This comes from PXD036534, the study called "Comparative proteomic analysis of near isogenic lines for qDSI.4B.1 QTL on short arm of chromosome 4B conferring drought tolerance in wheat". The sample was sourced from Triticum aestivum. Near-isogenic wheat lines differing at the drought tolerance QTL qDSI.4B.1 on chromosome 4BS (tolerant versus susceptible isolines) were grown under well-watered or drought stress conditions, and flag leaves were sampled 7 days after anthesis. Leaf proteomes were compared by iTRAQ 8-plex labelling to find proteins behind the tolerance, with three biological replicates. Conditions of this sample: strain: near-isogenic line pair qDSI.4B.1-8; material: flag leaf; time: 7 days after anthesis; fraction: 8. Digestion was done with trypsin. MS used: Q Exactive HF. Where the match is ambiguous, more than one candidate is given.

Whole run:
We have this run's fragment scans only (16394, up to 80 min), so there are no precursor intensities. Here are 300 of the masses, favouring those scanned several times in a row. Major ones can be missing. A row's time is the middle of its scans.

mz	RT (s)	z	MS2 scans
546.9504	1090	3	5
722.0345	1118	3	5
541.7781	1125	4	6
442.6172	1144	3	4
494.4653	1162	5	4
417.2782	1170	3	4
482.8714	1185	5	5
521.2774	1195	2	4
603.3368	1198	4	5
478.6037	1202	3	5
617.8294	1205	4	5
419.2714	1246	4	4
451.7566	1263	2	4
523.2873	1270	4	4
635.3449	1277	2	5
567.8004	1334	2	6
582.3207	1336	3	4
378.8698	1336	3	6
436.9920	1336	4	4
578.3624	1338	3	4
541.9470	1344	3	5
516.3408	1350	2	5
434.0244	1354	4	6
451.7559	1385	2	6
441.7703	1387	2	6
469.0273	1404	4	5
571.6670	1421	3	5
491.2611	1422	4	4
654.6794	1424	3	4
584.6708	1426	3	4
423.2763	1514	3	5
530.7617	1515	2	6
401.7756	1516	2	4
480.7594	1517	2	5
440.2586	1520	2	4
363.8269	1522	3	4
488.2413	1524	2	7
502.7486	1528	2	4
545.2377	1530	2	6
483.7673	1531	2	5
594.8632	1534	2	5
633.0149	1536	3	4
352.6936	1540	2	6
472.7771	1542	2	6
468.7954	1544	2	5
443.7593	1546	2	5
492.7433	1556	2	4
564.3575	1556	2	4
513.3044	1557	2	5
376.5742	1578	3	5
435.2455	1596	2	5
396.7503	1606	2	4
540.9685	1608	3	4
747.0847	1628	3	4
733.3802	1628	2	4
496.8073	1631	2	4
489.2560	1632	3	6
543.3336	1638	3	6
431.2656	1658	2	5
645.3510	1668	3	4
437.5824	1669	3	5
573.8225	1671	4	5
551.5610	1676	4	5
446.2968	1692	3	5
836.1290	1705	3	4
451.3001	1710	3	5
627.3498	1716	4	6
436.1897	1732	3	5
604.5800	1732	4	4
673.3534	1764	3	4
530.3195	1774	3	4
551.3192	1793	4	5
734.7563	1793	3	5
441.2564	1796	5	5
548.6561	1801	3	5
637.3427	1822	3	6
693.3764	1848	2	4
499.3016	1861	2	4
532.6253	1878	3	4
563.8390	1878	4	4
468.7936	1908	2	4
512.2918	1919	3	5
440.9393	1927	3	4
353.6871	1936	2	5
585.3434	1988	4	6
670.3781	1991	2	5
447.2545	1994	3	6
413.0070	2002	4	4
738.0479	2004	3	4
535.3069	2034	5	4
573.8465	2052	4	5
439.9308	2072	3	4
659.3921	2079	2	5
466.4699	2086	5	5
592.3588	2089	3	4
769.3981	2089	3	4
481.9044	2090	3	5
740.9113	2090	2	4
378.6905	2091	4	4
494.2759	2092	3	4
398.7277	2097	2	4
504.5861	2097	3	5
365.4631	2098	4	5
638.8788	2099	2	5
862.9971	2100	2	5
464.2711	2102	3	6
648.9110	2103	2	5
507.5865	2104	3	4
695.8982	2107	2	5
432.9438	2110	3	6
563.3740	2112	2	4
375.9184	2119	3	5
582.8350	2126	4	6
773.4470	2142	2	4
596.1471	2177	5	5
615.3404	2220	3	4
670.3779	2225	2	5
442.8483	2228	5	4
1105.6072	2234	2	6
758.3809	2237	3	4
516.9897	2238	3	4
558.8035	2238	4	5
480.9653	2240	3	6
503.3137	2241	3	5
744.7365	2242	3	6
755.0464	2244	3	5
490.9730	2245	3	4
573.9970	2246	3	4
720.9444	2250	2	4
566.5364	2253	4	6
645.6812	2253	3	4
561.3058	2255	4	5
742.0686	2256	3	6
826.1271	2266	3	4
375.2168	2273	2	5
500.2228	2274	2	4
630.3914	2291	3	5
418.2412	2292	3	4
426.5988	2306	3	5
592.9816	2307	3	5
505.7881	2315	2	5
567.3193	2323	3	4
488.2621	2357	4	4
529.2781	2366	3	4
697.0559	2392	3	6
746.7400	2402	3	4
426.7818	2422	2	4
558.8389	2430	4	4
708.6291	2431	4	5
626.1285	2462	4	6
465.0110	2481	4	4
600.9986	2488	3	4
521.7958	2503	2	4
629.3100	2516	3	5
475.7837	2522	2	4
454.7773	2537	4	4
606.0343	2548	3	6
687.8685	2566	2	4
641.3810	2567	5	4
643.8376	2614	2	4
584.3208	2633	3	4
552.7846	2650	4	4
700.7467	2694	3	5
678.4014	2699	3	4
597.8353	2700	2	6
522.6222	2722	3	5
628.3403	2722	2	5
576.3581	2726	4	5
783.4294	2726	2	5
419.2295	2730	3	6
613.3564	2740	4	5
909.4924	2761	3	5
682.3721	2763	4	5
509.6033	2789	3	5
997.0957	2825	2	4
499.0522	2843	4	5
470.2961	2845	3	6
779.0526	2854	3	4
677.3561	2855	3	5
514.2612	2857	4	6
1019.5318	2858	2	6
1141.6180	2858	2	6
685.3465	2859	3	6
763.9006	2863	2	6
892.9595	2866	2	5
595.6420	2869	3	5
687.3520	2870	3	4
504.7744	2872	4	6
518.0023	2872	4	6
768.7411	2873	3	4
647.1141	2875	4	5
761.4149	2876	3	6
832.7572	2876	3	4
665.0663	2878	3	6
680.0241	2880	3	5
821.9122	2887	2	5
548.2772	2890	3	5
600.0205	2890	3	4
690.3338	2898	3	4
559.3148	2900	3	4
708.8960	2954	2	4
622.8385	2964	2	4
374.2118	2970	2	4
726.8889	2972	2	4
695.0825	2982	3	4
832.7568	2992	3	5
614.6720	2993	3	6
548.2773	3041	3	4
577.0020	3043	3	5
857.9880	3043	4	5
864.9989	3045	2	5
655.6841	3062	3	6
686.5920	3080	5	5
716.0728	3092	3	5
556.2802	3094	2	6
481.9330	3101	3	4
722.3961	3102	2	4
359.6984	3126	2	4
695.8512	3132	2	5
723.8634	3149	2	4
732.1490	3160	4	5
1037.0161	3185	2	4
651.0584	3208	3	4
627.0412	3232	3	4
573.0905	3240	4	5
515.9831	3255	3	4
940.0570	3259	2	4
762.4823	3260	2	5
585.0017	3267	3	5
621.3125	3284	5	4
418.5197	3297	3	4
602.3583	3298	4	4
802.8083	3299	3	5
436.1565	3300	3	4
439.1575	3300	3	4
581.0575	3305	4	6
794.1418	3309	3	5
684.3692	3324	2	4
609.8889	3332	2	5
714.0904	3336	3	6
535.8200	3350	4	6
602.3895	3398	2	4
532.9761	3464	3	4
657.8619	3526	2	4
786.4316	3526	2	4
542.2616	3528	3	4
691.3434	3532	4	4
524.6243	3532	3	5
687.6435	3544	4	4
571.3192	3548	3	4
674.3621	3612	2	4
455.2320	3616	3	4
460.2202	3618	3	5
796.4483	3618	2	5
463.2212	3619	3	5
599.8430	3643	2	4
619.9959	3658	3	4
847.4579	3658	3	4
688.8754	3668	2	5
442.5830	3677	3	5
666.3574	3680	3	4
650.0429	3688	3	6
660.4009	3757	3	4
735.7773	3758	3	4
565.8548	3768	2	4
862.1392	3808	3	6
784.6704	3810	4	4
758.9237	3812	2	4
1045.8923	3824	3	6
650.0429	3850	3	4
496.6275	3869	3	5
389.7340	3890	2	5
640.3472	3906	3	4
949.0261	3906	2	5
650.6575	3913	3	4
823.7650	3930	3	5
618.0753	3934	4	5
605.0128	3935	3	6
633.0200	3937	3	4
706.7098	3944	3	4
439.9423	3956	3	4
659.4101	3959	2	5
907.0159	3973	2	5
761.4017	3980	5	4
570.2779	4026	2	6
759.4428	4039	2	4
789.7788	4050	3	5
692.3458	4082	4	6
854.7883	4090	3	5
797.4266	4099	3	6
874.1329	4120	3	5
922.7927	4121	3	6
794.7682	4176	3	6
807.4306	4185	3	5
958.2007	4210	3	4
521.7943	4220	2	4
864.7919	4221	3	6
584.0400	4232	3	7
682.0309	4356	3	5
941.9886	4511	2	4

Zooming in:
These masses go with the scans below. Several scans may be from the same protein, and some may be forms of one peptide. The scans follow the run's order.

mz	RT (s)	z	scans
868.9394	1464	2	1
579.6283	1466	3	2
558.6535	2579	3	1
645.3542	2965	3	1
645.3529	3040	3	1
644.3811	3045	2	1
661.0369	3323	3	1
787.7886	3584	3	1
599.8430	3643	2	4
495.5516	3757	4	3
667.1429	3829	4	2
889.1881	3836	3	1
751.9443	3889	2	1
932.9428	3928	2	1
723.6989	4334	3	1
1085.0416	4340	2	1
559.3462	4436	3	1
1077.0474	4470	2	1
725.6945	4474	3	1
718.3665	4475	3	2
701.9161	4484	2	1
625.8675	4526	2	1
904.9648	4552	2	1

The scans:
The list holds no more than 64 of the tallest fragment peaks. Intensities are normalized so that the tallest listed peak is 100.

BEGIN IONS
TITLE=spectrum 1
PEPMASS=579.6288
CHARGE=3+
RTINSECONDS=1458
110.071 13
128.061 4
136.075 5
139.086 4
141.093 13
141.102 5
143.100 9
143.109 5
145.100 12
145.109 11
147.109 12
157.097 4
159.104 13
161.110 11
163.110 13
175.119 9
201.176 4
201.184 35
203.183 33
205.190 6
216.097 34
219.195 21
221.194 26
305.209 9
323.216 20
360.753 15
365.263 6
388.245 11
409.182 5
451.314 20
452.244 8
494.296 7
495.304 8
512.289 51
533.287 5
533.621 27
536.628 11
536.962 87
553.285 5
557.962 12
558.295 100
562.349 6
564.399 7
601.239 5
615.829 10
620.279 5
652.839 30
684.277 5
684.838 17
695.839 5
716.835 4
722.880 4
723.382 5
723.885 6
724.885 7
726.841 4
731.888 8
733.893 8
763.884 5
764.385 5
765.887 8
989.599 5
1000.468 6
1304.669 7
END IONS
Matched peaks:
  451.314 y1 +K(itraq8)
  564.399 y2 +I
  360.753 y3^2+ +R
  989.599 y6 +PGD
  495.304 y6^2+
  452.244 b1 +(itraq8)-M(ox)
  601.239 b2 +C(mmts)
  684.277 b3-64
  558.295 prec-64^3+
  305.209 tag ion
Candidates:
#1 (itraq8)-M(ox)C(mmts)M(ox)PGDRIK(itraq8) (favoured)

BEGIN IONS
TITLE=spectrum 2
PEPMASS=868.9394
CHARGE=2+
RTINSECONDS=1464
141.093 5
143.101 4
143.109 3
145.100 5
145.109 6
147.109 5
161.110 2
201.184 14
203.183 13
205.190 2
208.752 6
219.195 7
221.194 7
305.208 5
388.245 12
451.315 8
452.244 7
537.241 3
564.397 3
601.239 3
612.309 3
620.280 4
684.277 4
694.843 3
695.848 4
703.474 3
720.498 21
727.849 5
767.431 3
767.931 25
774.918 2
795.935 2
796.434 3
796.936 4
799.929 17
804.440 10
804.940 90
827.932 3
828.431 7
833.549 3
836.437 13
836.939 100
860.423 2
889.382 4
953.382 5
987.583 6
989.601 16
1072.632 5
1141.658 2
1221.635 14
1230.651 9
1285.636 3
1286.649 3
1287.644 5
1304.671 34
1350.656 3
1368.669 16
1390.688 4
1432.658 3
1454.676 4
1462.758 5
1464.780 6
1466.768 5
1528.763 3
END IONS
Matched peaks:
  451.315 y1 +K(itraq8)
  564.397 y2 +I
  720.498 y3 +R
  989.601 y6 +PGD
  1285.636 y8 +C(mmts)M(ox)
  452.244 b1 +(itraq8)-M(ox)
  601.239 b2 +C(mmts)
  703.474 y3-17
  1072.632 y7-64
  1221.635 y8-64
  537.241 b2-64
  684.277 b3-64
  953.382 b6-64
  836.939 prec-64^2+
  860.423 prec-17^2+
  305.208 tag ion
  1286.649 y8 13C
  1287.644 y8 13C2
Candidates:
#1 (itraq8)-M(ox)C(mmts)M(ox)PGDRIK(itraq8) (probable)

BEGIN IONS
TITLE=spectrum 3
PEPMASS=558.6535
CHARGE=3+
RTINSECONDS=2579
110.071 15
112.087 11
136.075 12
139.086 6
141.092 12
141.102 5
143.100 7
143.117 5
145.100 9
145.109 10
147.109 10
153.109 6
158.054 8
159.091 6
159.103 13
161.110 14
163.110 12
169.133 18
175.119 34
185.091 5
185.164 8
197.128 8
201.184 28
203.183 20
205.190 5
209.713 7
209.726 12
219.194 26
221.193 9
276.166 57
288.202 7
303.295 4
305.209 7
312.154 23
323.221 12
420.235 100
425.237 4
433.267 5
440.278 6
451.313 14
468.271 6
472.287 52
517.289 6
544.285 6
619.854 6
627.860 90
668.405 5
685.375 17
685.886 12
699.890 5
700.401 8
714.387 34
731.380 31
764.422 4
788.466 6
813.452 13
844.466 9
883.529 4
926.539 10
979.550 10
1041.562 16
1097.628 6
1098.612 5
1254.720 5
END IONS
Matched peaks:
  175.119 y1 +R
  276.166 y2 +T
  472.287 y8^2+
  1254.720 y11 +PVD
  627.860 y11^2+
  420.235 b1 +(itraq8)-D
  517.289 b2 +P
  731.380 b4 +VD
  844.466 b5 +L
  699.890 b10^2+
  544.285 y4-17
  714.387 y6-17
  813.452 y7-17
  926.539 y8-17
  1041.562 y9-17
  169.133 PV-28 internal
  197.128 PV internal
  312.154 PVD internal
  425.237 PVDL internal
  112.087 R-17 immonium
  305.209 tag ion
Candidates:
#1 (itraq8)-DPVDLVGIRETR (secure)

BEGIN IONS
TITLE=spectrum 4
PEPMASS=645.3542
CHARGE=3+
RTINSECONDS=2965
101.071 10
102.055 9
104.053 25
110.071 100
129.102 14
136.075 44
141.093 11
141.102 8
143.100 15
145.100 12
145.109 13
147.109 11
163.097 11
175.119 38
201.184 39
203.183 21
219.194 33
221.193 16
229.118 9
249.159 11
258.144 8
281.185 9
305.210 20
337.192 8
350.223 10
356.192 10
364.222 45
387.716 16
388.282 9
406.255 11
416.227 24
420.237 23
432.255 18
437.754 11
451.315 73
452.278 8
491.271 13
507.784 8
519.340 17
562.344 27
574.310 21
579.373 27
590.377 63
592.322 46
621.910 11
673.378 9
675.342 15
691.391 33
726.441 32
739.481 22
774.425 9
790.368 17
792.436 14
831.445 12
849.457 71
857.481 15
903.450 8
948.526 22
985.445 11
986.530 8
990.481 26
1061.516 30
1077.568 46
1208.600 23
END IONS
Matched peaks:
  451.315 y1 +K(itraq8)
  579.373 y2 +Q
  726.441 y3 +F
  857.481 y4 +M
  986.530 y5 +E
  420.237 b1 +(itraq8)-N(deam)
  491.271 b2 +A
  592.322 b3 +T
  691.391 b4 +V
  792.436 b5 +T
  849.457 b6 +G
  948.526 b7 +V
  1077.568 b8 +E
  1208.600 b9 +M
  562.344 y2-17
  574.310 b3-18
  673.378 b4-18
  774.425 b5-18
  831.445 b6-18
  258.144 VTG internal
  101.071 Q immonium
  102.055 E immonium
  104.053 M immonium
  305.210 tag ion
Candidates:
#1 (itraq8)-N(deam)ATVTGVEMFQK(itraq8) (secure)

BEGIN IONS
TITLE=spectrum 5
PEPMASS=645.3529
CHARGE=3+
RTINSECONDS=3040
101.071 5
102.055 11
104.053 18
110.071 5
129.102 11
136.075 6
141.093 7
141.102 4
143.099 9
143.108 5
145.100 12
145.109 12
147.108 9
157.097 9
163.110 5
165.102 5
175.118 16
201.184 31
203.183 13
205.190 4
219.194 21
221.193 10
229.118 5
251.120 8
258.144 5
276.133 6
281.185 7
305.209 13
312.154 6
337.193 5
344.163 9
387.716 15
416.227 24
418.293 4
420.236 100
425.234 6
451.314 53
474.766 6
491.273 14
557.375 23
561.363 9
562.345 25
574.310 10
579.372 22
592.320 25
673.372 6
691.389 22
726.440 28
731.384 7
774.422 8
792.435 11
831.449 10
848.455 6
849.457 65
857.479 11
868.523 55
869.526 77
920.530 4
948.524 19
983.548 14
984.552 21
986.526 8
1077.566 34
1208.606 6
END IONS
Same precursor as scan 4. Shared peaks include scan 4's b7, b8, b9, y1, y2, y3, y4 and y5.
Matched peaks:
  451.314 y1 +K(itraq8)
  579.372 y2 +Q
  726.440 y3 +F
  857.479 y4 +M
  986.526 y5 +E
  420.236 b1 +(itraq8)-N(deam)
  491.273 b2 +A
  592.320 b3 +T
  691.389 b4 +V
  792.435 b5 +T
  849.457 b6 +G
  948.524 b7 +V
  1077.566 b8 +E
  1208.606 b9 +M
  561.363 y2-18
  562.345 y2-17
  574.310 b3-18
  673.372 b4-18
  774.422 b5-18
  831.449 b6-18
  920.530 a7
  129.102 GV-28 internal
  157.097 GV internal
  229.118 VE internal
  258.144 VTG internal
  276.133 FQ internal
  101.071 Q immonium
  102.055 E immonium
  104.053 M immonium
  305.209 tag ion
Candidates:
#1 (itraq8)-N(deam)ATVTGVEMFQK(itraq8) (secure)

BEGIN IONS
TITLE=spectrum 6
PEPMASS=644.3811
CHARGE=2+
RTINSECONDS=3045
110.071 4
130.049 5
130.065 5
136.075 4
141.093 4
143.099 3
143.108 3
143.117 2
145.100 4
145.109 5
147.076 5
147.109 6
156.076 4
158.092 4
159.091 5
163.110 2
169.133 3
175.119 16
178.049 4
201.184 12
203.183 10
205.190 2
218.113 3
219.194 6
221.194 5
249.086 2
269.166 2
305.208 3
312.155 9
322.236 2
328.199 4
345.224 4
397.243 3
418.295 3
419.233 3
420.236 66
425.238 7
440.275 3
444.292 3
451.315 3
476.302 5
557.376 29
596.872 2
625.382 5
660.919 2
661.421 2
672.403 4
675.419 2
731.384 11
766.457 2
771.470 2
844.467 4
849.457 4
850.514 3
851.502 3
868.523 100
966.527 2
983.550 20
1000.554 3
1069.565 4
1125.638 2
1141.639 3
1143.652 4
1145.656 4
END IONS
Relative to scan 3, this peptide measures about 386.19 Da lighter. Shared peaks include that scan's b1, b4, b5 and y1. Moved by the same mass: that scan's y11 to 868.523 (y8 here).
Matched peaks:
  175.119 y1 +R
  345.224 y3 +GI
  444.292 y4 +V
  557.376 y5 +L
  672.403 y6 +D
  771.470 y7 +V
  868.523 y8 +P
  420.236 b1 +(itraq8)-D
  731.384 b4 +PVD
  844.467 b5 +L
  1000.554 b7 +VG
  158.092 y1-17
  328.199 y3-17
  850.514 y8-18
  851.502 y8-17
  312.155 PVD internal
  425.238 PVDL internal
Candidates:
#1 (itraq8)-DPVDLVGIR (secure)

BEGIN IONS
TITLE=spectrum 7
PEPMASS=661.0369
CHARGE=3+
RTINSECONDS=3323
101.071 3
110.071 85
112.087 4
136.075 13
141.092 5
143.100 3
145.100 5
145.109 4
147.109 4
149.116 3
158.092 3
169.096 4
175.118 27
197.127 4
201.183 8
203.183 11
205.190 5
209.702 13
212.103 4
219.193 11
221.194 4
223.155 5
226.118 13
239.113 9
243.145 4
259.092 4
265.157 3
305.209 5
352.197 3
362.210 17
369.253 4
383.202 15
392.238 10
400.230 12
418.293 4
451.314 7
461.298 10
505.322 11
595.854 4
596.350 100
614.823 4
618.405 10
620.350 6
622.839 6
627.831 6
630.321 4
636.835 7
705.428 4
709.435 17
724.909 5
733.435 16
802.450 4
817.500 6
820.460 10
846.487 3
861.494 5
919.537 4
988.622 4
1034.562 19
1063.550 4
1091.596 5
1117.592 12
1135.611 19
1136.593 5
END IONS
Matched peaks:
  175.118 y1 +R
  400.230 y3 +PQ
  596.350 y5 +PV
  709.435 y6 +I
  846.487 y7 +H
  392.238 b1 +(itraq8)-S
  505.322 b2 +L
  618.405 b3 +I
  733.435 b4 +D
  820.460 b5 +S
  919.537 b6 +V
  1034.562 b7 +D
  1135.611 b8 +T
  636.835 b9^2+ +H
  158.092 y1-17
  383.202 y3-17
  802.450 b5-18
  1117.592 b8-18
  627.831 b9-18^2+
  197.127 PV internal
  226.118 PQ internal
  239.113 TH internal
  352.197 THI internal
  101.071 Q immonium
  110.071 H immonium
  112.087 R-17 immonium
  305.209 tag ion
Candidates:
#1 (itraq8)-SLIDSVDTHIPVPQR (secure)

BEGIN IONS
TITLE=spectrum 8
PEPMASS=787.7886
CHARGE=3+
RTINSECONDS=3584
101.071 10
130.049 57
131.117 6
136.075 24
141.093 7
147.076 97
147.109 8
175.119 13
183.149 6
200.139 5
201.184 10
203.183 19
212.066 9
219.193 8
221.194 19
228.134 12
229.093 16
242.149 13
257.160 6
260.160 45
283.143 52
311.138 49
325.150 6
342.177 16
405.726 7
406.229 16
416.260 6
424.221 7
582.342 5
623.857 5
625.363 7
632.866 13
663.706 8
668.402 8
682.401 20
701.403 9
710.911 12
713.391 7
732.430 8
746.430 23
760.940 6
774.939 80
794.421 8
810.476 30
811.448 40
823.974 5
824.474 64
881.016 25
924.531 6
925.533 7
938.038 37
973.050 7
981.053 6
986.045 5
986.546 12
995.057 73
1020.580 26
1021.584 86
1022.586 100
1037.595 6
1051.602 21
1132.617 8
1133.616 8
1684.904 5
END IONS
Matched peaks:
  147.076 y1 +Q
  260.160 y2 +I
  582.342 b8^2+
  632.866 b9^2+ +T
  682.401 b10^2+ +V
  710.911 b11^2+ +G
  746.430 b12^2+ +A
  774.939 b13^2+ +G
  824.474 b14^2+ +V
  881.016 b15^2+ +I
  938.038 b16^2+ +N
  995.057 b17^2+ +N
  1051.602 b18^2+ +I
  130.049 y1-17
  242.149 y2-18
  623.857 b9-18^2+
  986.045 b17-18^2+
  986.546 b17-17^2+
  200.139 IN-28 internal
  228.134 IN internal
  229.093 NN internal
  342.177 INN internal
  101.071 Q immonium
Candidates:
#1 FAIREGGK(itraq8)TVGAGVINNIIQ (secure)

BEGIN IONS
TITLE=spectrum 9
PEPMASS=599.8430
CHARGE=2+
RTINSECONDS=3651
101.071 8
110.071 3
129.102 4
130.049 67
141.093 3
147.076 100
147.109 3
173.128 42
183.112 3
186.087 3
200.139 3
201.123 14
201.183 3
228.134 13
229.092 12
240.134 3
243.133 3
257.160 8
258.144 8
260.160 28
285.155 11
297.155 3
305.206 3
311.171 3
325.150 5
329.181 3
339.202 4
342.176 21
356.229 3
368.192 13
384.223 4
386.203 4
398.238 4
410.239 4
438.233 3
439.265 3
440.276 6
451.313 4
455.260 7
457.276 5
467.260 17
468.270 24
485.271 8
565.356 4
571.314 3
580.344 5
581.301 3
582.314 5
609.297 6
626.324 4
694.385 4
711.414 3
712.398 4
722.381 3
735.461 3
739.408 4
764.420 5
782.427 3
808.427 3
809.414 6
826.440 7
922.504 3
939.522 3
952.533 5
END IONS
Matched peaks:
  147.076 y1 +Q
  260.160 y2 +I
  201.123 b2 +TV
  258.144 b3 +G
  329.181 b4 +A
  386.203 b5 +G
  485.271 b6 +V
  712.398 b8 +IN
  826.440 b9 +N
  939.522 b10 +I
  130.049 y1-17
  243.133 y2-17
  183.112 b2-18
  240.134 b3-18
  311.171 b4-18
  368.192 b5-18
  467.260 b6-18
  580.344 b7-18
  694.385 b8-18
  808.427 b9-18
  809.414 b9-17
  922.504 b10-17
  173.128 a2
  457.276 a6
  186.087 GAG internal
  200.139 IN-28 internal
  228.134 IN internal
  229.092 NN internal
  285.155 VGAG internal
  342.176 INN internal
  384.223 GVIN internal
  455.260 INNI internal
  101.071 Q immonium
Candidates:
#1 TVGAGVINNIIQ (secure)

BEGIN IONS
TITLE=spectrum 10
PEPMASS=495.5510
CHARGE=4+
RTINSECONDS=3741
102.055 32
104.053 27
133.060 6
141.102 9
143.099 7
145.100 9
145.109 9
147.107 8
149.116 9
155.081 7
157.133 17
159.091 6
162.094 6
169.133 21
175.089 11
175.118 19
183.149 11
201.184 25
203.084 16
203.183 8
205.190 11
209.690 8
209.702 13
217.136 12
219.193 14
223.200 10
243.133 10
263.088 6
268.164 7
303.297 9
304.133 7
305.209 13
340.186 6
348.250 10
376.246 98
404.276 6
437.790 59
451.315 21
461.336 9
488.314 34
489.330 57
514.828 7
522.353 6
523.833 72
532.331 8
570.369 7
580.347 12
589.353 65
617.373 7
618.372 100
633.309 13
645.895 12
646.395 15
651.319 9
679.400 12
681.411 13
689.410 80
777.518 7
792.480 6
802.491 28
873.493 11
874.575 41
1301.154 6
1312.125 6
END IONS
Matched peaks:
  175.118 y1 +R
  777.518 y4 +GLK(itraq8)
  874.575 y5 +P
  437.790 y5^2+
  488.314 y6^2+ +T
  523.833 y7^2+ +A
  589.353 y8^2+ +M
  645.895 y9^2+ +L
  681.411 y10^2+ +A
  376.246 b1 +(itraq8)-A
  489.330 b2 +L
  618.372 b3 +E
  689.410 b4 +A
  802.491 b5 +L
  514.828 y7-18^2+
  580.347 y8-18^2+
  348.250 a1
  461.336 a2
  155.081 PG internal
  175.089 MA-28 internal
  203.084 MA internal
  243.133 LE internal
  268.164 PGL internal
  304.133 MAT internal
  102.055 E immonium
  104.053 M immonium
  305.209 tag ion
  646.395 y9^2+ 13C
Candidates:
#1 (itraq8)-ALEALMATPGLK(itraq8)R (secure)

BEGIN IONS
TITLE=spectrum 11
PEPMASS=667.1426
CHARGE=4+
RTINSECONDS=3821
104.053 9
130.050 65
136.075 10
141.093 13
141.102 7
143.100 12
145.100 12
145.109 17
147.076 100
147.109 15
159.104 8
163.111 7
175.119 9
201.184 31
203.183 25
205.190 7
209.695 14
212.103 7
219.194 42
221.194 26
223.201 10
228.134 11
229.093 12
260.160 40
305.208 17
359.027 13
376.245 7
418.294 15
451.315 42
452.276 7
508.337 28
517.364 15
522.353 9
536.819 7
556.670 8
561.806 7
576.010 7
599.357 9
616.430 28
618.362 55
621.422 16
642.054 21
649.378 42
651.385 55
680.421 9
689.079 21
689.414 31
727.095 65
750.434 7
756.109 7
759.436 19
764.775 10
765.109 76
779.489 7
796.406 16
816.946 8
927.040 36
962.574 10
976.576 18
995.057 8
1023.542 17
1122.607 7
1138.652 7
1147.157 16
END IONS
Compared with scan 8, the neutral mass is about 304.20 Da heavier. Shared peaks include that scan's y1 and y2. Moved by the same mass, divided by the ion's charge: scan 8's b13^2+ to 927.040, b14^2+ to 976.576, b17^2+ to 1147.157.
Matched peaks:
  147.076 y1 +Q
  260.160 y2 +I
  452.276 b1 +(itraq8)-F
  556.670 b10^3+
  599.357 b12^3+ +GA
  927.040 b13^2+ +G
  618.362 b13^3+
  976.576 b14^2+ +V
  651.385 b14^3+
  689.079 b15^3+ +I
  727.095 b16^3+ +N
  1147.157 b17^2+ +N
  765.109 b17^3+
  130.050 y1-17
  1138.652 b17-17^2+
  228.134 IN internal
  229.093 NN internal
  689.414 b15^3+ 13C
Candidates:
#1 (itraq8)-FAIREGGK(itraq8)TVGAGVINNIIQ (secure)

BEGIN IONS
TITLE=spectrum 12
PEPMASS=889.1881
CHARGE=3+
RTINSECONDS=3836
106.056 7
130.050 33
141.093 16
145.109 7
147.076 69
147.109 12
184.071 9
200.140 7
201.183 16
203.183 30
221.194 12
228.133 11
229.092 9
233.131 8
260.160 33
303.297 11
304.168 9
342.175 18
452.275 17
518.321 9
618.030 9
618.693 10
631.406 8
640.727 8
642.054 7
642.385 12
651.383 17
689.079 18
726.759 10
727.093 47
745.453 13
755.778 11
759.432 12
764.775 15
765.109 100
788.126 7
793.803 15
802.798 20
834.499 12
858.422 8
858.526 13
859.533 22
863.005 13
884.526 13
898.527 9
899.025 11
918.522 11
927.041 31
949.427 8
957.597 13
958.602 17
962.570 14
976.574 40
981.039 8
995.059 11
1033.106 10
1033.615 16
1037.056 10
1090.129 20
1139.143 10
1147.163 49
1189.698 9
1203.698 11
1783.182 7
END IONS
Same neutral mass as scan 11, at another charge and at about the same time. Recurring here: that scan's b1, b13^2+, b14^2+, b17^2+, y1 and y2.
Matched peaks:
  147.076 y1 +Q
  260.160 y2 +I
  452.275 b1 +(itraq8)-F
  834.499 b10^2+
  863.005 b11^2+ +G
  898.527 b12^2+ +A
  927.041 b13^2+ +G
  976.574 b14^2+ +V
  1033.106 b15^2+ +I
  1090.129 b16^2+ +N
  1147.163 b17^2+ +N
  1203.698 b18^2+ +I
  130.050 y1-17
  918.522 b13-17^2+
  228.133 VGA internal
  342.175 INN internal
  899.025 b12^2+ 13C
  1033.615 b15^2+ 13C
Candidates:
#1 (itraq8)-FAIREGGK(itraq8)TVGAGVINNIIQ (secure)

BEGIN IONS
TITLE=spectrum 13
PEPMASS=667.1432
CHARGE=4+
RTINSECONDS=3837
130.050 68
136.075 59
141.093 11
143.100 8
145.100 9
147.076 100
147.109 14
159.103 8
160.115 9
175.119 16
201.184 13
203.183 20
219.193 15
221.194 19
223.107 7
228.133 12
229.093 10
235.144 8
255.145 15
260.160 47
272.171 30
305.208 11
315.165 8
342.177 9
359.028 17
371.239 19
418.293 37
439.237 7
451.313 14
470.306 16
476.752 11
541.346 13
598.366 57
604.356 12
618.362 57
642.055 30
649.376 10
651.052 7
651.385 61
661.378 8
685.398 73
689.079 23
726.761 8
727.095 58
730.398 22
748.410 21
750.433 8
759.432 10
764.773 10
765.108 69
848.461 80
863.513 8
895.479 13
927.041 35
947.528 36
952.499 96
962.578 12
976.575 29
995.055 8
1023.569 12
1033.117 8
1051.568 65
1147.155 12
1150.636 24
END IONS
The same neutral mass as scan 12, at another charge and at about the same time. Shared peaks include that scan's b13^2+, b14^2+, b15^2+, b17^2+, y1 and y2.
Matched peaks:
  147.076 y1 +Q
  260.160 y2 +I
  927.041 b13^2+
  618.362 b13^3+
  976.575 b14^2+ +V
  651.385 b14^3+
  1033.117 b15^2+ +I
  689.079 b15^3+
  727.095 b16^3+ +N
  1147.155 b17^2+ +N
  765.108 b17^3+
  130.050 y1-17
  228.133 VGA internal
  342.177 INN internal
  305.208 tag ion
Candidates:
#1 (itraq8)-FAIREGGK(itraq8)TVGAGVINNIIQ (probable)

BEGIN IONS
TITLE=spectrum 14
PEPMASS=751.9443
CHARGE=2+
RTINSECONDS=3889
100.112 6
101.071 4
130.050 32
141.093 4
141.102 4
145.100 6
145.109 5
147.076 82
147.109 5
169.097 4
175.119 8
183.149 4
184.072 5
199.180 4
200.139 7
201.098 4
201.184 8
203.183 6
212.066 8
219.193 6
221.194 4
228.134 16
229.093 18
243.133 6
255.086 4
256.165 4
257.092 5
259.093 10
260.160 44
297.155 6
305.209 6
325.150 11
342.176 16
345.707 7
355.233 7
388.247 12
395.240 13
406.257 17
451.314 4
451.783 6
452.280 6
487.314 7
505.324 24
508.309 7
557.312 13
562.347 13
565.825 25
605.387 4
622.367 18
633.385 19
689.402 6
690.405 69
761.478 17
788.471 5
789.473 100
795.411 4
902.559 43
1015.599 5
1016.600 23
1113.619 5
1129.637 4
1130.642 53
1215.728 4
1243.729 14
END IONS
Against scan 9, the neutral mass is about 304.20 Da heavier. Shared peaks include scan 9's y1 and y2. Shifted by that mass: that scan's b2 to 505.324, b3 to 562.347, b4 to 633.385, b5 to 690.405, b6 to 789.473.
Matched peaks:
  147.076 y1 +Q
  260.160 y2 +I
  406.257 b1 +(itraq8)-T
  505.324 b2 +V
  562.347 b3 +G
  633.385 b4 +A
  690.405 b5 +G
  789.473 b6 +V
  902.559 b7 +I
  1016.600 b8 +N
  1130.642 b9 +N
  1243.729 b10 +I
  130.050 y1-17
  243.133 y2-17
  355.233 y3-18
  487.314 b2-18
  1113.619 b9-17
  605.387 a4
  761.478 a6
  1215.728 a10
  200.139 IN-28 internal
  201.098 NN-28 internal
  228.134 IN internal
  229.093 NN internal
  342.176 INN internal
  101.071 Q immonium
  305.209 tag ion
Candidates:
#1 (itraq8)-TVGAGVINNIIQ (secure)

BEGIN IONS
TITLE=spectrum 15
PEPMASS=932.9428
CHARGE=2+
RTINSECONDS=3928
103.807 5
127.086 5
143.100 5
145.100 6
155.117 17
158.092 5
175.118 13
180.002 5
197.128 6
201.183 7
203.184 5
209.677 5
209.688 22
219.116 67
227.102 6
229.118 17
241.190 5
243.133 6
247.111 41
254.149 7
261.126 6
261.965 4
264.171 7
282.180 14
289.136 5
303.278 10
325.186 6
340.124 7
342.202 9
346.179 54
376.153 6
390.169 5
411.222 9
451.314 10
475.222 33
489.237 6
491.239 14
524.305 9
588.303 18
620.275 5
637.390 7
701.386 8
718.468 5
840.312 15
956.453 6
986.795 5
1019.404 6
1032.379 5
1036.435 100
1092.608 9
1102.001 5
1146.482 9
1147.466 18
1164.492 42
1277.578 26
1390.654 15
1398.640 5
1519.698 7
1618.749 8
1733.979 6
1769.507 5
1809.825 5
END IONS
Matched peaks:
  175.118 y1 +R
  491.239 y4 +QGM
  620.275 y5 +E
  840.312 y7 +AC(mmts)
  1036.435 y9 +PV
  1164.492 y10 +Q
  1277.578 y11 +I
  1390.654 y12 +L
  1519.698 y13 +E
  1618.749 y14 +V
  247.111 b2 +M(ox)V
  346.179 b3 +V
  475.222 b4 +E
  588.303 b5 +L
  701.386 b6 +I
  158.092 y1-17
  289.136 y2-17
  1019.404 y9-17
  1146.482 y10-18
  1147.466 y10-17
  282.180 b3-64
  411.222 b4-64
  524.305 b5-64
  637.390 b6-64
  219.116 a2
  197.128 PV internal
  229.118 VE internal
  243.133 EL internal
  325.186 QPV internal
  342.202 VEL internal
Candidates:
#1 M(ox)VVELIQPVAC(mmts)EQGMR (secure)

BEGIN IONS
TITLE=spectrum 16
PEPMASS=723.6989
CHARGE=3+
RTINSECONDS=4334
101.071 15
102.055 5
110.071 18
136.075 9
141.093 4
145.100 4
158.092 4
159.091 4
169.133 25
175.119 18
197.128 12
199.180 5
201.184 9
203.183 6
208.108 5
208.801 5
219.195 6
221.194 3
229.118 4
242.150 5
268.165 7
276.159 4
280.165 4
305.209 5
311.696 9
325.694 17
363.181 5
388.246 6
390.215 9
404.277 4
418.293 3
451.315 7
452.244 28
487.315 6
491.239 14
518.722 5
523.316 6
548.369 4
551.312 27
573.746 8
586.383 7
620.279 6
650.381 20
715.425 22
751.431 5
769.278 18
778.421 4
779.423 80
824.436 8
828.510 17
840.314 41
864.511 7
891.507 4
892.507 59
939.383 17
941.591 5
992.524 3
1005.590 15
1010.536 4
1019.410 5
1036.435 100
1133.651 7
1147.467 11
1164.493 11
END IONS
Relative to scan 15, this peptide measures about 304.20 Da heavier. The peaks in common include that scan's y1, y4, y5, y7, y9 and y10. Moved by the same mass: that scan's b2 to 551.312, b3 to 650.381, b4 to 779.423, b5 to 892.507, b6 to 1005.590.
Matched peaks:
  175.119 y1 +R
  363.181 y3 +GM
  491.239 y4 +Q
  620.279 y5 +E
  769.278 y6 +C(mmts)
  840.314 y7 +A
  939.383 y8 +V
  1036.435 y9 +P
  518.722 y9^2+
  1164.493 y10 +Q
  452.244 b1 +(itraq8)-M(ox)
  551.312 b2 +V
  650.381 b3 +V
  779.423 b4 +E
  892.507 b5 +L
  1005.590 b6 +I
  1133.651 b7 +Q
  158.092 y1-17
  1019.410 y9-17
  1147.467 y10-17
  573.746 y10-18^2+
  487.315 b2-64
  586.383 b3-64
  715.425 b4-64
  828.510 b5-64
  941.591 b6-64
  523.316 a2
  751.431 a4
  864.511 a5
  169.133 PV-28 internal
  197.128 PV internal
  229.118 VE internal
  242.150 IQ internal
  268.165 PVA internal
  101.071 Q immonium
  102.055 E immonium
Candidates:
#1 (itraq8)-M(ox)VVELIQPVAC(mmts)EQGMR (secure)

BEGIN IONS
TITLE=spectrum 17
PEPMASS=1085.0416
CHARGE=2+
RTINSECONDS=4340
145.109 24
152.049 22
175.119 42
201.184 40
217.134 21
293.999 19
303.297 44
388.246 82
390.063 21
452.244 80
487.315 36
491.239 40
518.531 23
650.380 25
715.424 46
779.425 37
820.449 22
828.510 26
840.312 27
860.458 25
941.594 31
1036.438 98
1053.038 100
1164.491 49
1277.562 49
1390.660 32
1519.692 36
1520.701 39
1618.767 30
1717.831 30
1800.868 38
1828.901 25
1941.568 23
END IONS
The same neutral mass as scan 16, in a different charge state and at about the same time. The peaks in common include that scan's b1, b3, b4, y1, y4, y7, y9 and y10.
Matched peaks:
  175.119 y1 +R
  491.239 y4 +QGM
  840.312 y7 +AC(mmts)E
  1036.438 y9 +PV
  1164.491 y10 +Q
  1277.562 y11 +I
  1390.660 y12 +L
  1519.692 y13 +E
  1618.767 y14 +V
  1717.831 y15 +V
  452.244 b1 +(itraq8)-M(ox)
  650.380 b3 +VV
  779.425 b4 +E
  487.315 b2-64
  715.424 b4-64
  828.510 b5-64
  941.594 b6-64
  1053.038 prec-64^2+
  1520.701 y13 13C
Candidates:
#1 (itraq8)-M(ox)VVELIQPVAC(mmts)EQGMR (secure)

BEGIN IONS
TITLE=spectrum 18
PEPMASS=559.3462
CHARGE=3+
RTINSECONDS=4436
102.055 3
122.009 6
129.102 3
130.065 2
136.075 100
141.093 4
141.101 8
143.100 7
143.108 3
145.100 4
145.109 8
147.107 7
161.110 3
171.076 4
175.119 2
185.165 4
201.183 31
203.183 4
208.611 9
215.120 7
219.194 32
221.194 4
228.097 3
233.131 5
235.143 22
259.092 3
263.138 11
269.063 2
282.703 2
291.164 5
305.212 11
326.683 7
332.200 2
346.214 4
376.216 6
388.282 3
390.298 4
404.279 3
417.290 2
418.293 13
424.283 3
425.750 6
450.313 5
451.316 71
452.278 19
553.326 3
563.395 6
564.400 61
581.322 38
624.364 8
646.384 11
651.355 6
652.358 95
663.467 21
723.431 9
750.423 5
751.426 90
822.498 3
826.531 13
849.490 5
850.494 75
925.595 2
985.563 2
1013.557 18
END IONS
Matched peaks:
  451.316 y1 +K(itraq8)
  564.400 y2 +L
  282.703 y2^2+
  663.467 y3 +V
  826.531 y4 +Y
  925.595 y5 +V
  452.278 b1 +(itraq8)-F
  581.322 b2 +E
  652.358 b3 +A
  751.426 b4 +V
  850.494 b5 +V
  1013.557 b6 +Y
  424.283 a1
  553.326 a2
  624.364 a3
  723.431 a4
  822.498 a5
  985.563 a6
  235.143 VY-28 internal
  263.138 VY internal
  102.055 E immonium
  136.075 Y immonium
  305.212 tag ion
Candidates:
#1 (itraq8)-FEAVVYVLK(itraq8) (secure)

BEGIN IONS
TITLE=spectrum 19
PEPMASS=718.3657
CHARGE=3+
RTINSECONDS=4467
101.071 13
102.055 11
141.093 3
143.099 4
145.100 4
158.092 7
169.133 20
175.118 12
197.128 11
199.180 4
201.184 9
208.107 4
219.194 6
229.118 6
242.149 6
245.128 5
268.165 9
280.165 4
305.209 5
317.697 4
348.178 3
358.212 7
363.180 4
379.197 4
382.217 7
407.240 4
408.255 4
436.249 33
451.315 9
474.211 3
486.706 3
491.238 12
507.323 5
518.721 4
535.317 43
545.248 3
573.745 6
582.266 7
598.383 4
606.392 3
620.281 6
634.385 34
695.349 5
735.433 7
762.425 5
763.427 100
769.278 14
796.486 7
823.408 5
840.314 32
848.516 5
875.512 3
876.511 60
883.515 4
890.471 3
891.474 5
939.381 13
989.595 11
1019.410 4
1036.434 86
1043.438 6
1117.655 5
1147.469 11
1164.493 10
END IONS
Compared with scan 17, the neutral mass is about 15.99 Da lighter. Shared peaks include scan 17's y1, y4, y7, y9 and y10. Shifted by that mass: that scan's b1 to 436.249, b3 to 634.385, b4 to 763.427.
Matched peaks:
  175.118 y1 +R
  363.180 y3 +GM
  491.238 y4 +Q
  620.281 y5 +E
  769.278 y6 +C(mmts)
  840.314 y7 +A
  939.381 y8 +V
  1036.434 y9 +P
  518.721 y9^2+
  1164.493 y10 +Q
  436.249 b1 +(itraq8)-M
  535.317 b2 +V
  634.385 b3 +V
  763.427 b4 +E
  876.511 b5 +L
  989.595 b6 +I
  1117.655 b7 +Q
  158.092 y1-17
  474.211 y4-17
  1019.410 y9-17
  1147.469 y10-17
  573.745 y10-18^2+
  408.255 a1
  507.323 a2
  606.392 a3
  735.433 a4
  848.516 a5
  169.133 PV-28 internal
  197.128 PV internal
  229.118 VE internal
  242.149 IQ internal
  268.165 PVA internal
  101.071 Q immonium
  102.055 E immonium
  305.209 tag ion
Candidates:
#1 (itraq8)-MVVELIQPVAC(mmts)EQGMR (secure)

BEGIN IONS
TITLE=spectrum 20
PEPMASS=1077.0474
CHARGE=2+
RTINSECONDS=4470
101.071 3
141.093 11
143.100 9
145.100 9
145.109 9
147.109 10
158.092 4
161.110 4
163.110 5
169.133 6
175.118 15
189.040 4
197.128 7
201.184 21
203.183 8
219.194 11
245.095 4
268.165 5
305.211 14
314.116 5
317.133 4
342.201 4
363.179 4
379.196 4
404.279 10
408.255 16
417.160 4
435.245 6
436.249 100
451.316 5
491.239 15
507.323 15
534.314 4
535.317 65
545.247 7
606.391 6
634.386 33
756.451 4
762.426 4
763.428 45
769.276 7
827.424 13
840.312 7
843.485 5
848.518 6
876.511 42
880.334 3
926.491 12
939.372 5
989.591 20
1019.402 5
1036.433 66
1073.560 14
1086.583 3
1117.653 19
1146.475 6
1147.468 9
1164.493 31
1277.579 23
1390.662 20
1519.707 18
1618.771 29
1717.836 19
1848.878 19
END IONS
The same neutral mass as scan 19, in a different charge state and at about the same time. Recurring here: that scan's y1, y3, y4, y6, y7, y8, y9 and y10.
Matched peaks:
  175.118 y1 +R
  363.179 y3 +GM
  491.239 y4 +Q
  769.276 y6 +C(mmts)E
  840.312 y7 +A
  939.372 y8 +V
  1036.433 y9 +P
  1164.493 y10 +Q
  1277.579 y11 +I
  1390.662 y12 +L
  1519.707 y13 +E
  1618.771 y14 +V
  1717.836 y15 +V
  436.249 b1 +(itraq8)-M
  535.317 b2 +V
  634.386 b3 +V
  763.428 b4 +E
  876.511 b5 +L
  989.591 b6 +I
  1117.653 b7 +Q
  158.092 y1-17
  1019.402 y9-17
  1146.475 y10-18
  1147.468 y10-17
  408.255 a1
  507.323 a2
  606.391 a3
  848.518 a5
  169.133 PV-28 internal
  197.128 PV internal
  268.165 PVA internal
  342.201 VEL internal
  417.160 PVAC(mmts) internal
  101.071 Q immonium
  305.211 tag ion
Candidates:
#1 (itraq8)-MVVELIQPVAC(mmts)EQGMR (secure)

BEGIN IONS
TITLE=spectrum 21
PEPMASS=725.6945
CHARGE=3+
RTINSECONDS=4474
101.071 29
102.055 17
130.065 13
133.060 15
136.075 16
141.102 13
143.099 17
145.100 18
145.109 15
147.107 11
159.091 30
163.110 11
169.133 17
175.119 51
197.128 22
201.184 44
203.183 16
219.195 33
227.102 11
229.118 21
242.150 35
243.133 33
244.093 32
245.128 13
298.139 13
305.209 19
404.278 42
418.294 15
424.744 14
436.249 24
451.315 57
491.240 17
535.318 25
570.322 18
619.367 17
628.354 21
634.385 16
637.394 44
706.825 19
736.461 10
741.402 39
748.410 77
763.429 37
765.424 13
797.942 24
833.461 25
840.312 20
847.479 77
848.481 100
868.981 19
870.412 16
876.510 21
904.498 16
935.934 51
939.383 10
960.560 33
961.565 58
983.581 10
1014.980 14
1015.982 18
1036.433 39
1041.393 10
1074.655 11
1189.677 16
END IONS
Matched peaks: -
Candidates: no reliable match

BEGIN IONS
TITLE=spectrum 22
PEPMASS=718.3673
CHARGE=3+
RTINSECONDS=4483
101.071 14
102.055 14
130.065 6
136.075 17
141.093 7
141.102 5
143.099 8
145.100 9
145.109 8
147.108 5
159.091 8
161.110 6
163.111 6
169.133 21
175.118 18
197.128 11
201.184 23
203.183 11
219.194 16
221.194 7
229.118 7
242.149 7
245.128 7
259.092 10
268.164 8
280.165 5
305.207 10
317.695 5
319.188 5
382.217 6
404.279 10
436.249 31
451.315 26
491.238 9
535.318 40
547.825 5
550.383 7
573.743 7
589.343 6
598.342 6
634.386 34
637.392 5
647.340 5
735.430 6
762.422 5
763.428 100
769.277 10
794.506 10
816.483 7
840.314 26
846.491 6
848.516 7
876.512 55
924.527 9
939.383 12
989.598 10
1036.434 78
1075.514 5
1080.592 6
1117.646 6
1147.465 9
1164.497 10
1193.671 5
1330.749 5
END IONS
Same neutral mass as scan 20, at another charge and at about the same time. The peaks in common include that scan's b7, y1, y4, y6, y7, y8, y9 and y10.
Matched peaks:
  175.118 y1 +R
  491.238 y4 +QGM
  769.277 y6 +C(mmts)E
  840.314 y7 +A
  939.383 y8 +V
  1036.434 y9 +P
  1164.497 y10 +Q
  436.249 b1 +(itraq8)-M
  535.318 b2 +V
  634.386 b3 +V
  763.428 b4 +E
  876.512 b5 +L
  989.598 b6 +I
  1117.646 b7 +Q
  1147.465 y10-17
  573.743 y10-18^2+
  735.430 a4
  848.516 a5
  169.133 PV-28 internal
  197.128 PV internal
  229.118 VE internal
  242.149 IQ internal
  268.164 PVA internal
  101.071 Q immonium
  102.055 E immonium
Candidates:
#1 (itraq8)-MVVELIQPVAC(mmts)EQGMR (secure)

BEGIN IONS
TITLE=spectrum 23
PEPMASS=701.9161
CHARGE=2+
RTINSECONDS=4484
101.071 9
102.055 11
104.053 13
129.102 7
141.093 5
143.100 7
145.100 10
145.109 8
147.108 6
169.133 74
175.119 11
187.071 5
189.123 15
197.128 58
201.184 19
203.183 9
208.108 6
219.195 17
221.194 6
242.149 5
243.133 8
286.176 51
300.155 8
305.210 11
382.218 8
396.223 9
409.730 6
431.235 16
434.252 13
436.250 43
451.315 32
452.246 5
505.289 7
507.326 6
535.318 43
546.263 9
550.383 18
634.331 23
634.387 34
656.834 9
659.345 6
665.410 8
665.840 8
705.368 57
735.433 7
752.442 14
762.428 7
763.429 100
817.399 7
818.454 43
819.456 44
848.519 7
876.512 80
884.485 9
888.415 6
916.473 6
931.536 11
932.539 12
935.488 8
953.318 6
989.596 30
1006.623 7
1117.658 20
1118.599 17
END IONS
Relative to scan 19, the neutral mass is about 750.26 Da lighter. Shared peaks include scan 19's b1, b2, b3, b4, b5, b6 and b7. Shifted by that mass: that scan's y8 to 189.123 (y2 here), y9 to 286.176 (y3 here).
Matched peaks:
  189.123 y2 +VA
  286.176 y3 +P
  436.250 b1 +(itraq8)-M
  535.318 b2 +V
  634.387 b3 +V
  763.429 b4 +E
  876.512 b5 +L
  989.596 b6 +I
  1117.658 b7 +Q
  396.223 y4-18
  507.326 a2
  735.433 a4
  848.519 a5
  101.071 Q immonium
  102.055 E immonium
  104.053 M immonium
  305.210 tag ion
Candidates:
#1 (itraq8)-MVVELIQPVA (secure)

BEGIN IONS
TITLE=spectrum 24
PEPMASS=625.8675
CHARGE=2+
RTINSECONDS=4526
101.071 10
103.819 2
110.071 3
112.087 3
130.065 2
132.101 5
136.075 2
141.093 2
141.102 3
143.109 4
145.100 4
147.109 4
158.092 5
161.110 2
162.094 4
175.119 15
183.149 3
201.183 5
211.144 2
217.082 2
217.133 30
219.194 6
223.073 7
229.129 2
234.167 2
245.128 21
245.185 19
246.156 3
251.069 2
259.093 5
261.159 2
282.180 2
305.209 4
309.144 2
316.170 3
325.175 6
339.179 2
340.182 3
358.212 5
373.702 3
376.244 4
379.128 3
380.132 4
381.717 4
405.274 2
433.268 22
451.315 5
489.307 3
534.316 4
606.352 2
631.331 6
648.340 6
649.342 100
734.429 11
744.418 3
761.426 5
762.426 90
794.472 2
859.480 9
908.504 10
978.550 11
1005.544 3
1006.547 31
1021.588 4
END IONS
Matched peaks:
  132.101 y1 +L
  245.185 y2 +L
  489.307 y4 +PF
  433.268 b1 +(itraq8)-Q
  534.316 b2 +T
  649.342 b3 +D
  762.426 b4 +L
  859.480 b5 +P
  1006.547 b6 +F
  631.331 b3-18
  744.418 b4-18
  405.274 a1
  734.429 a4
  978.550 a6
  183.149 LP-28 internal
  211.144 LP internal
  217.082 TD internal
  217.133 PF-28 internal
  245.128 PF internal
  261.159 FL internal
  358.212 LPF internal
  101.071 Q immonium
  305.209 tag ion
Candidates:
#1 (itraq8)-QTDLPFLL (secure)

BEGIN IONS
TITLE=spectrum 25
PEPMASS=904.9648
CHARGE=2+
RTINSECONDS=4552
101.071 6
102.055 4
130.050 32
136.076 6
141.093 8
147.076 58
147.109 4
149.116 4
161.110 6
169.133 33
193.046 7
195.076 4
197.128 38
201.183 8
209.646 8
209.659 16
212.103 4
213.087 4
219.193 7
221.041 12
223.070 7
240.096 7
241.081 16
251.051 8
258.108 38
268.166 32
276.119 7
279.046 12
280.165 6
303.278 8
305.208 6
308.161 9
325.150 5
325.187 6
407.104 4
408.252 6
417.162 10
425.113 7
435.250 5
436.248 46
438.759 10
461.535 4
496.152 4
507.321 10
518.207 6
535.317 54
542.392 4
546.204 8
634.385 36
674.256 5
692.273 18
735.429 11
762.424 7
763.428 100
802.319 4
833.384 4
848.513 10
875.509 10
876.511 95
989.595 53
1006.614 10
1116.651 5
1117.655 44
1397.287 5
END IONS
Against scan 19, the neutral mass is about 344.16 Da lighter. Shared peaks include that scan's b1, b2, b3, b4, b5, b6 and b7. Shifted by that mass: scan 19's y4 to 147.076 (y1 here), y5 to 276.119 (y2 here), y6 to 425.113 (y3 here), y7 to 496.152 (y4 here), y9 to 692.273 (y6 here).
Matched peaks:
  147.076 y1 +Q
  276.119 y2 +E
  425.113 y3 +C(mmts)
  496.152 y4 +A
  692.273 y6 +PV
  436.248 b1 +(itraq8)-M
  535.317 b2 +V
  634.385 b3 +V
  763.428 b4 +E
  876.511 b5 +L
  989.595 b6 +I
  1117.655 b7 +Q
  130.050 y1-17
  258.108 y2-18
  407.104 y3-18
  674.256 y6-18
  802.319 y7-18
  408.252 a1
  507.321 a2
  735.429 a4
  848.513 a5
  169.133 PV-28 internal
  193.046 AC(mmts)-28 internal
  197.128 PV internal
  221.041 AC(mmts) internal
  251.051 C(mmts)E-28 internal
  268.166 PVA internal
  279.046 C(mmts)E internal
  325.187 QPV internal
  417.162 PVAC(mmts) internal
  546.204 PVAC(mmts)E internal
  101.071 Q immonium
  102.055 E immonium
  305.208 tag ion
Candidates:
#1 (itraq8)-MVVELIQPVAC(mmts)EQ (secure)

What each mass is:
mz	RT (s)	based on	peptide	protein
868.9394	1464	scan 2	(itraq8)-M(ox)C(mmts)M(ox)PGDRIK(itraq8)	Elongation factor Tu (A0A9R1LJ63)
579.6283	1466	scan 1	(itraq8)-M(ox)C(mmts)M(ox)PGDRIK(itraq8) (uncertain)	Elongation factor Tu (A0A9R1LJ63), if the peptide is right
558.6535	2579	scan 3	(itraq8)-DPVDLVGIRETR	Elongation factor Tu (A0A9R1LJ63)
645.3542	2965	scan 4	(itraq8)-N(deam)ATVTGVEMFQK(itraq8)	Elongation factor Tu (A0A9R1LJ63)
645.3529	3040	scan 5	(itraq8)-N(deam)ATVTGVEMFQK(itraq8)	Elongation factor Tu (A0A9R1LJ63)
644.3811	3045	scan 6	(itraq8)-DPVDLVGIR	Elongation factor Tu (A0A9R1LJ63)
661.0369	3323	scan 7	(itraq8)-SLIDSVDTHIPVPQR	Elongation factor Tu (A0A9R1LJ63)
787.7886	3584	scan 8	FAIREGGK(itraq8)TVGAGVINNIIQ	Elongation factor Tu (A0A9R1LJ63)
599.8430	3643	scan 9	TVGAGVINNIIQ	Elongation factor Tu (A0A9R1LJ63)
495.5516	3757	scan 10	(itraq8)-ALEALMATPGLK(itraq8)R	Elongation factor Tu (A0A9R1LJ63)
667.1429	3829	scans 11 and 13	(itraq8)-FAIREGGK(itraq8)TVGAGVINNIIQ	Elongation factor Tu (A0A9R1LJ63)
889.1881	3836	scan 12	(itraq8)-FAIREGGK(itraq8)TVGAGVINNIIQ	Elongation factor Tu (A0A9R1LJ63)
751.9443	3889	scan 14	(itraq8)-TVGAGVINNIIQ	Elongation factor Tu (A0A9R1LJ63)
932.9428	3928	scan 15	M(ox)VVELIQPVAC(mmts)EQGMR	Elongation factor Tu (A0A9R1LJ63)
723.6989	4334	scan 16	(itraq8)-M(ox)VVELIQPVAC(mmts)EQGMR	Elongation factor Tu (A0A9R1LJ63)
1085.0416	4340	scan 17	(itraq8)-M(ox)VVELIQPVAC(mmts)EQGMR	Elongation factor Tu (A0A9R1LJ63)
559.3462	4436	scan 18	(itraq8)-FEAVVYVLK(itraq8)	Elongation factor Tu (A0A9R1LJ63)
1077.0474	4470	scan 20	(itraq8)-MVVELIQPVAC(mmts)EQGMR	Elongation factor Tu (A0A9R1LJ63)
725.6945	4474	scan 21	no label	-
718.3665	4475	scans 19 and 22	(itraq8)-MVVELIQPVAC(mmts)EQGMR	Elongation factor Tu (A0A9R1LJ63)
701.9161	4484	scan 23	(itraq8)-MVVELIQPVA	Elongation factor Tu (A0A9R1LJ63)
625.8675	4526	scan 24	(itraq8)-QTDLPFLL	Elongation factor Tu (A0A9R1LJ63)
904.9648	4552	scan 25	(itraq8)-MVVELIQPVAC(mmts)EQ	Elongation factor Tu (A0A9R1LJ63)

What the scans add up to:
- Scans 2, 3, 4, 5, 6, 7, 8, 9, 10, 11, 12, 13, 14, 15, 16, 17, 18, 19, 20, 22, 23, 24 and 25: 13 peptides of Elongation factor Tu (CFC21_092695, A0A9R1LJ63). These scans cover residues 239-251, 262-284, 312-335, 376-384 and 426-470 of its 470 residues. Scan 1 may belong here too.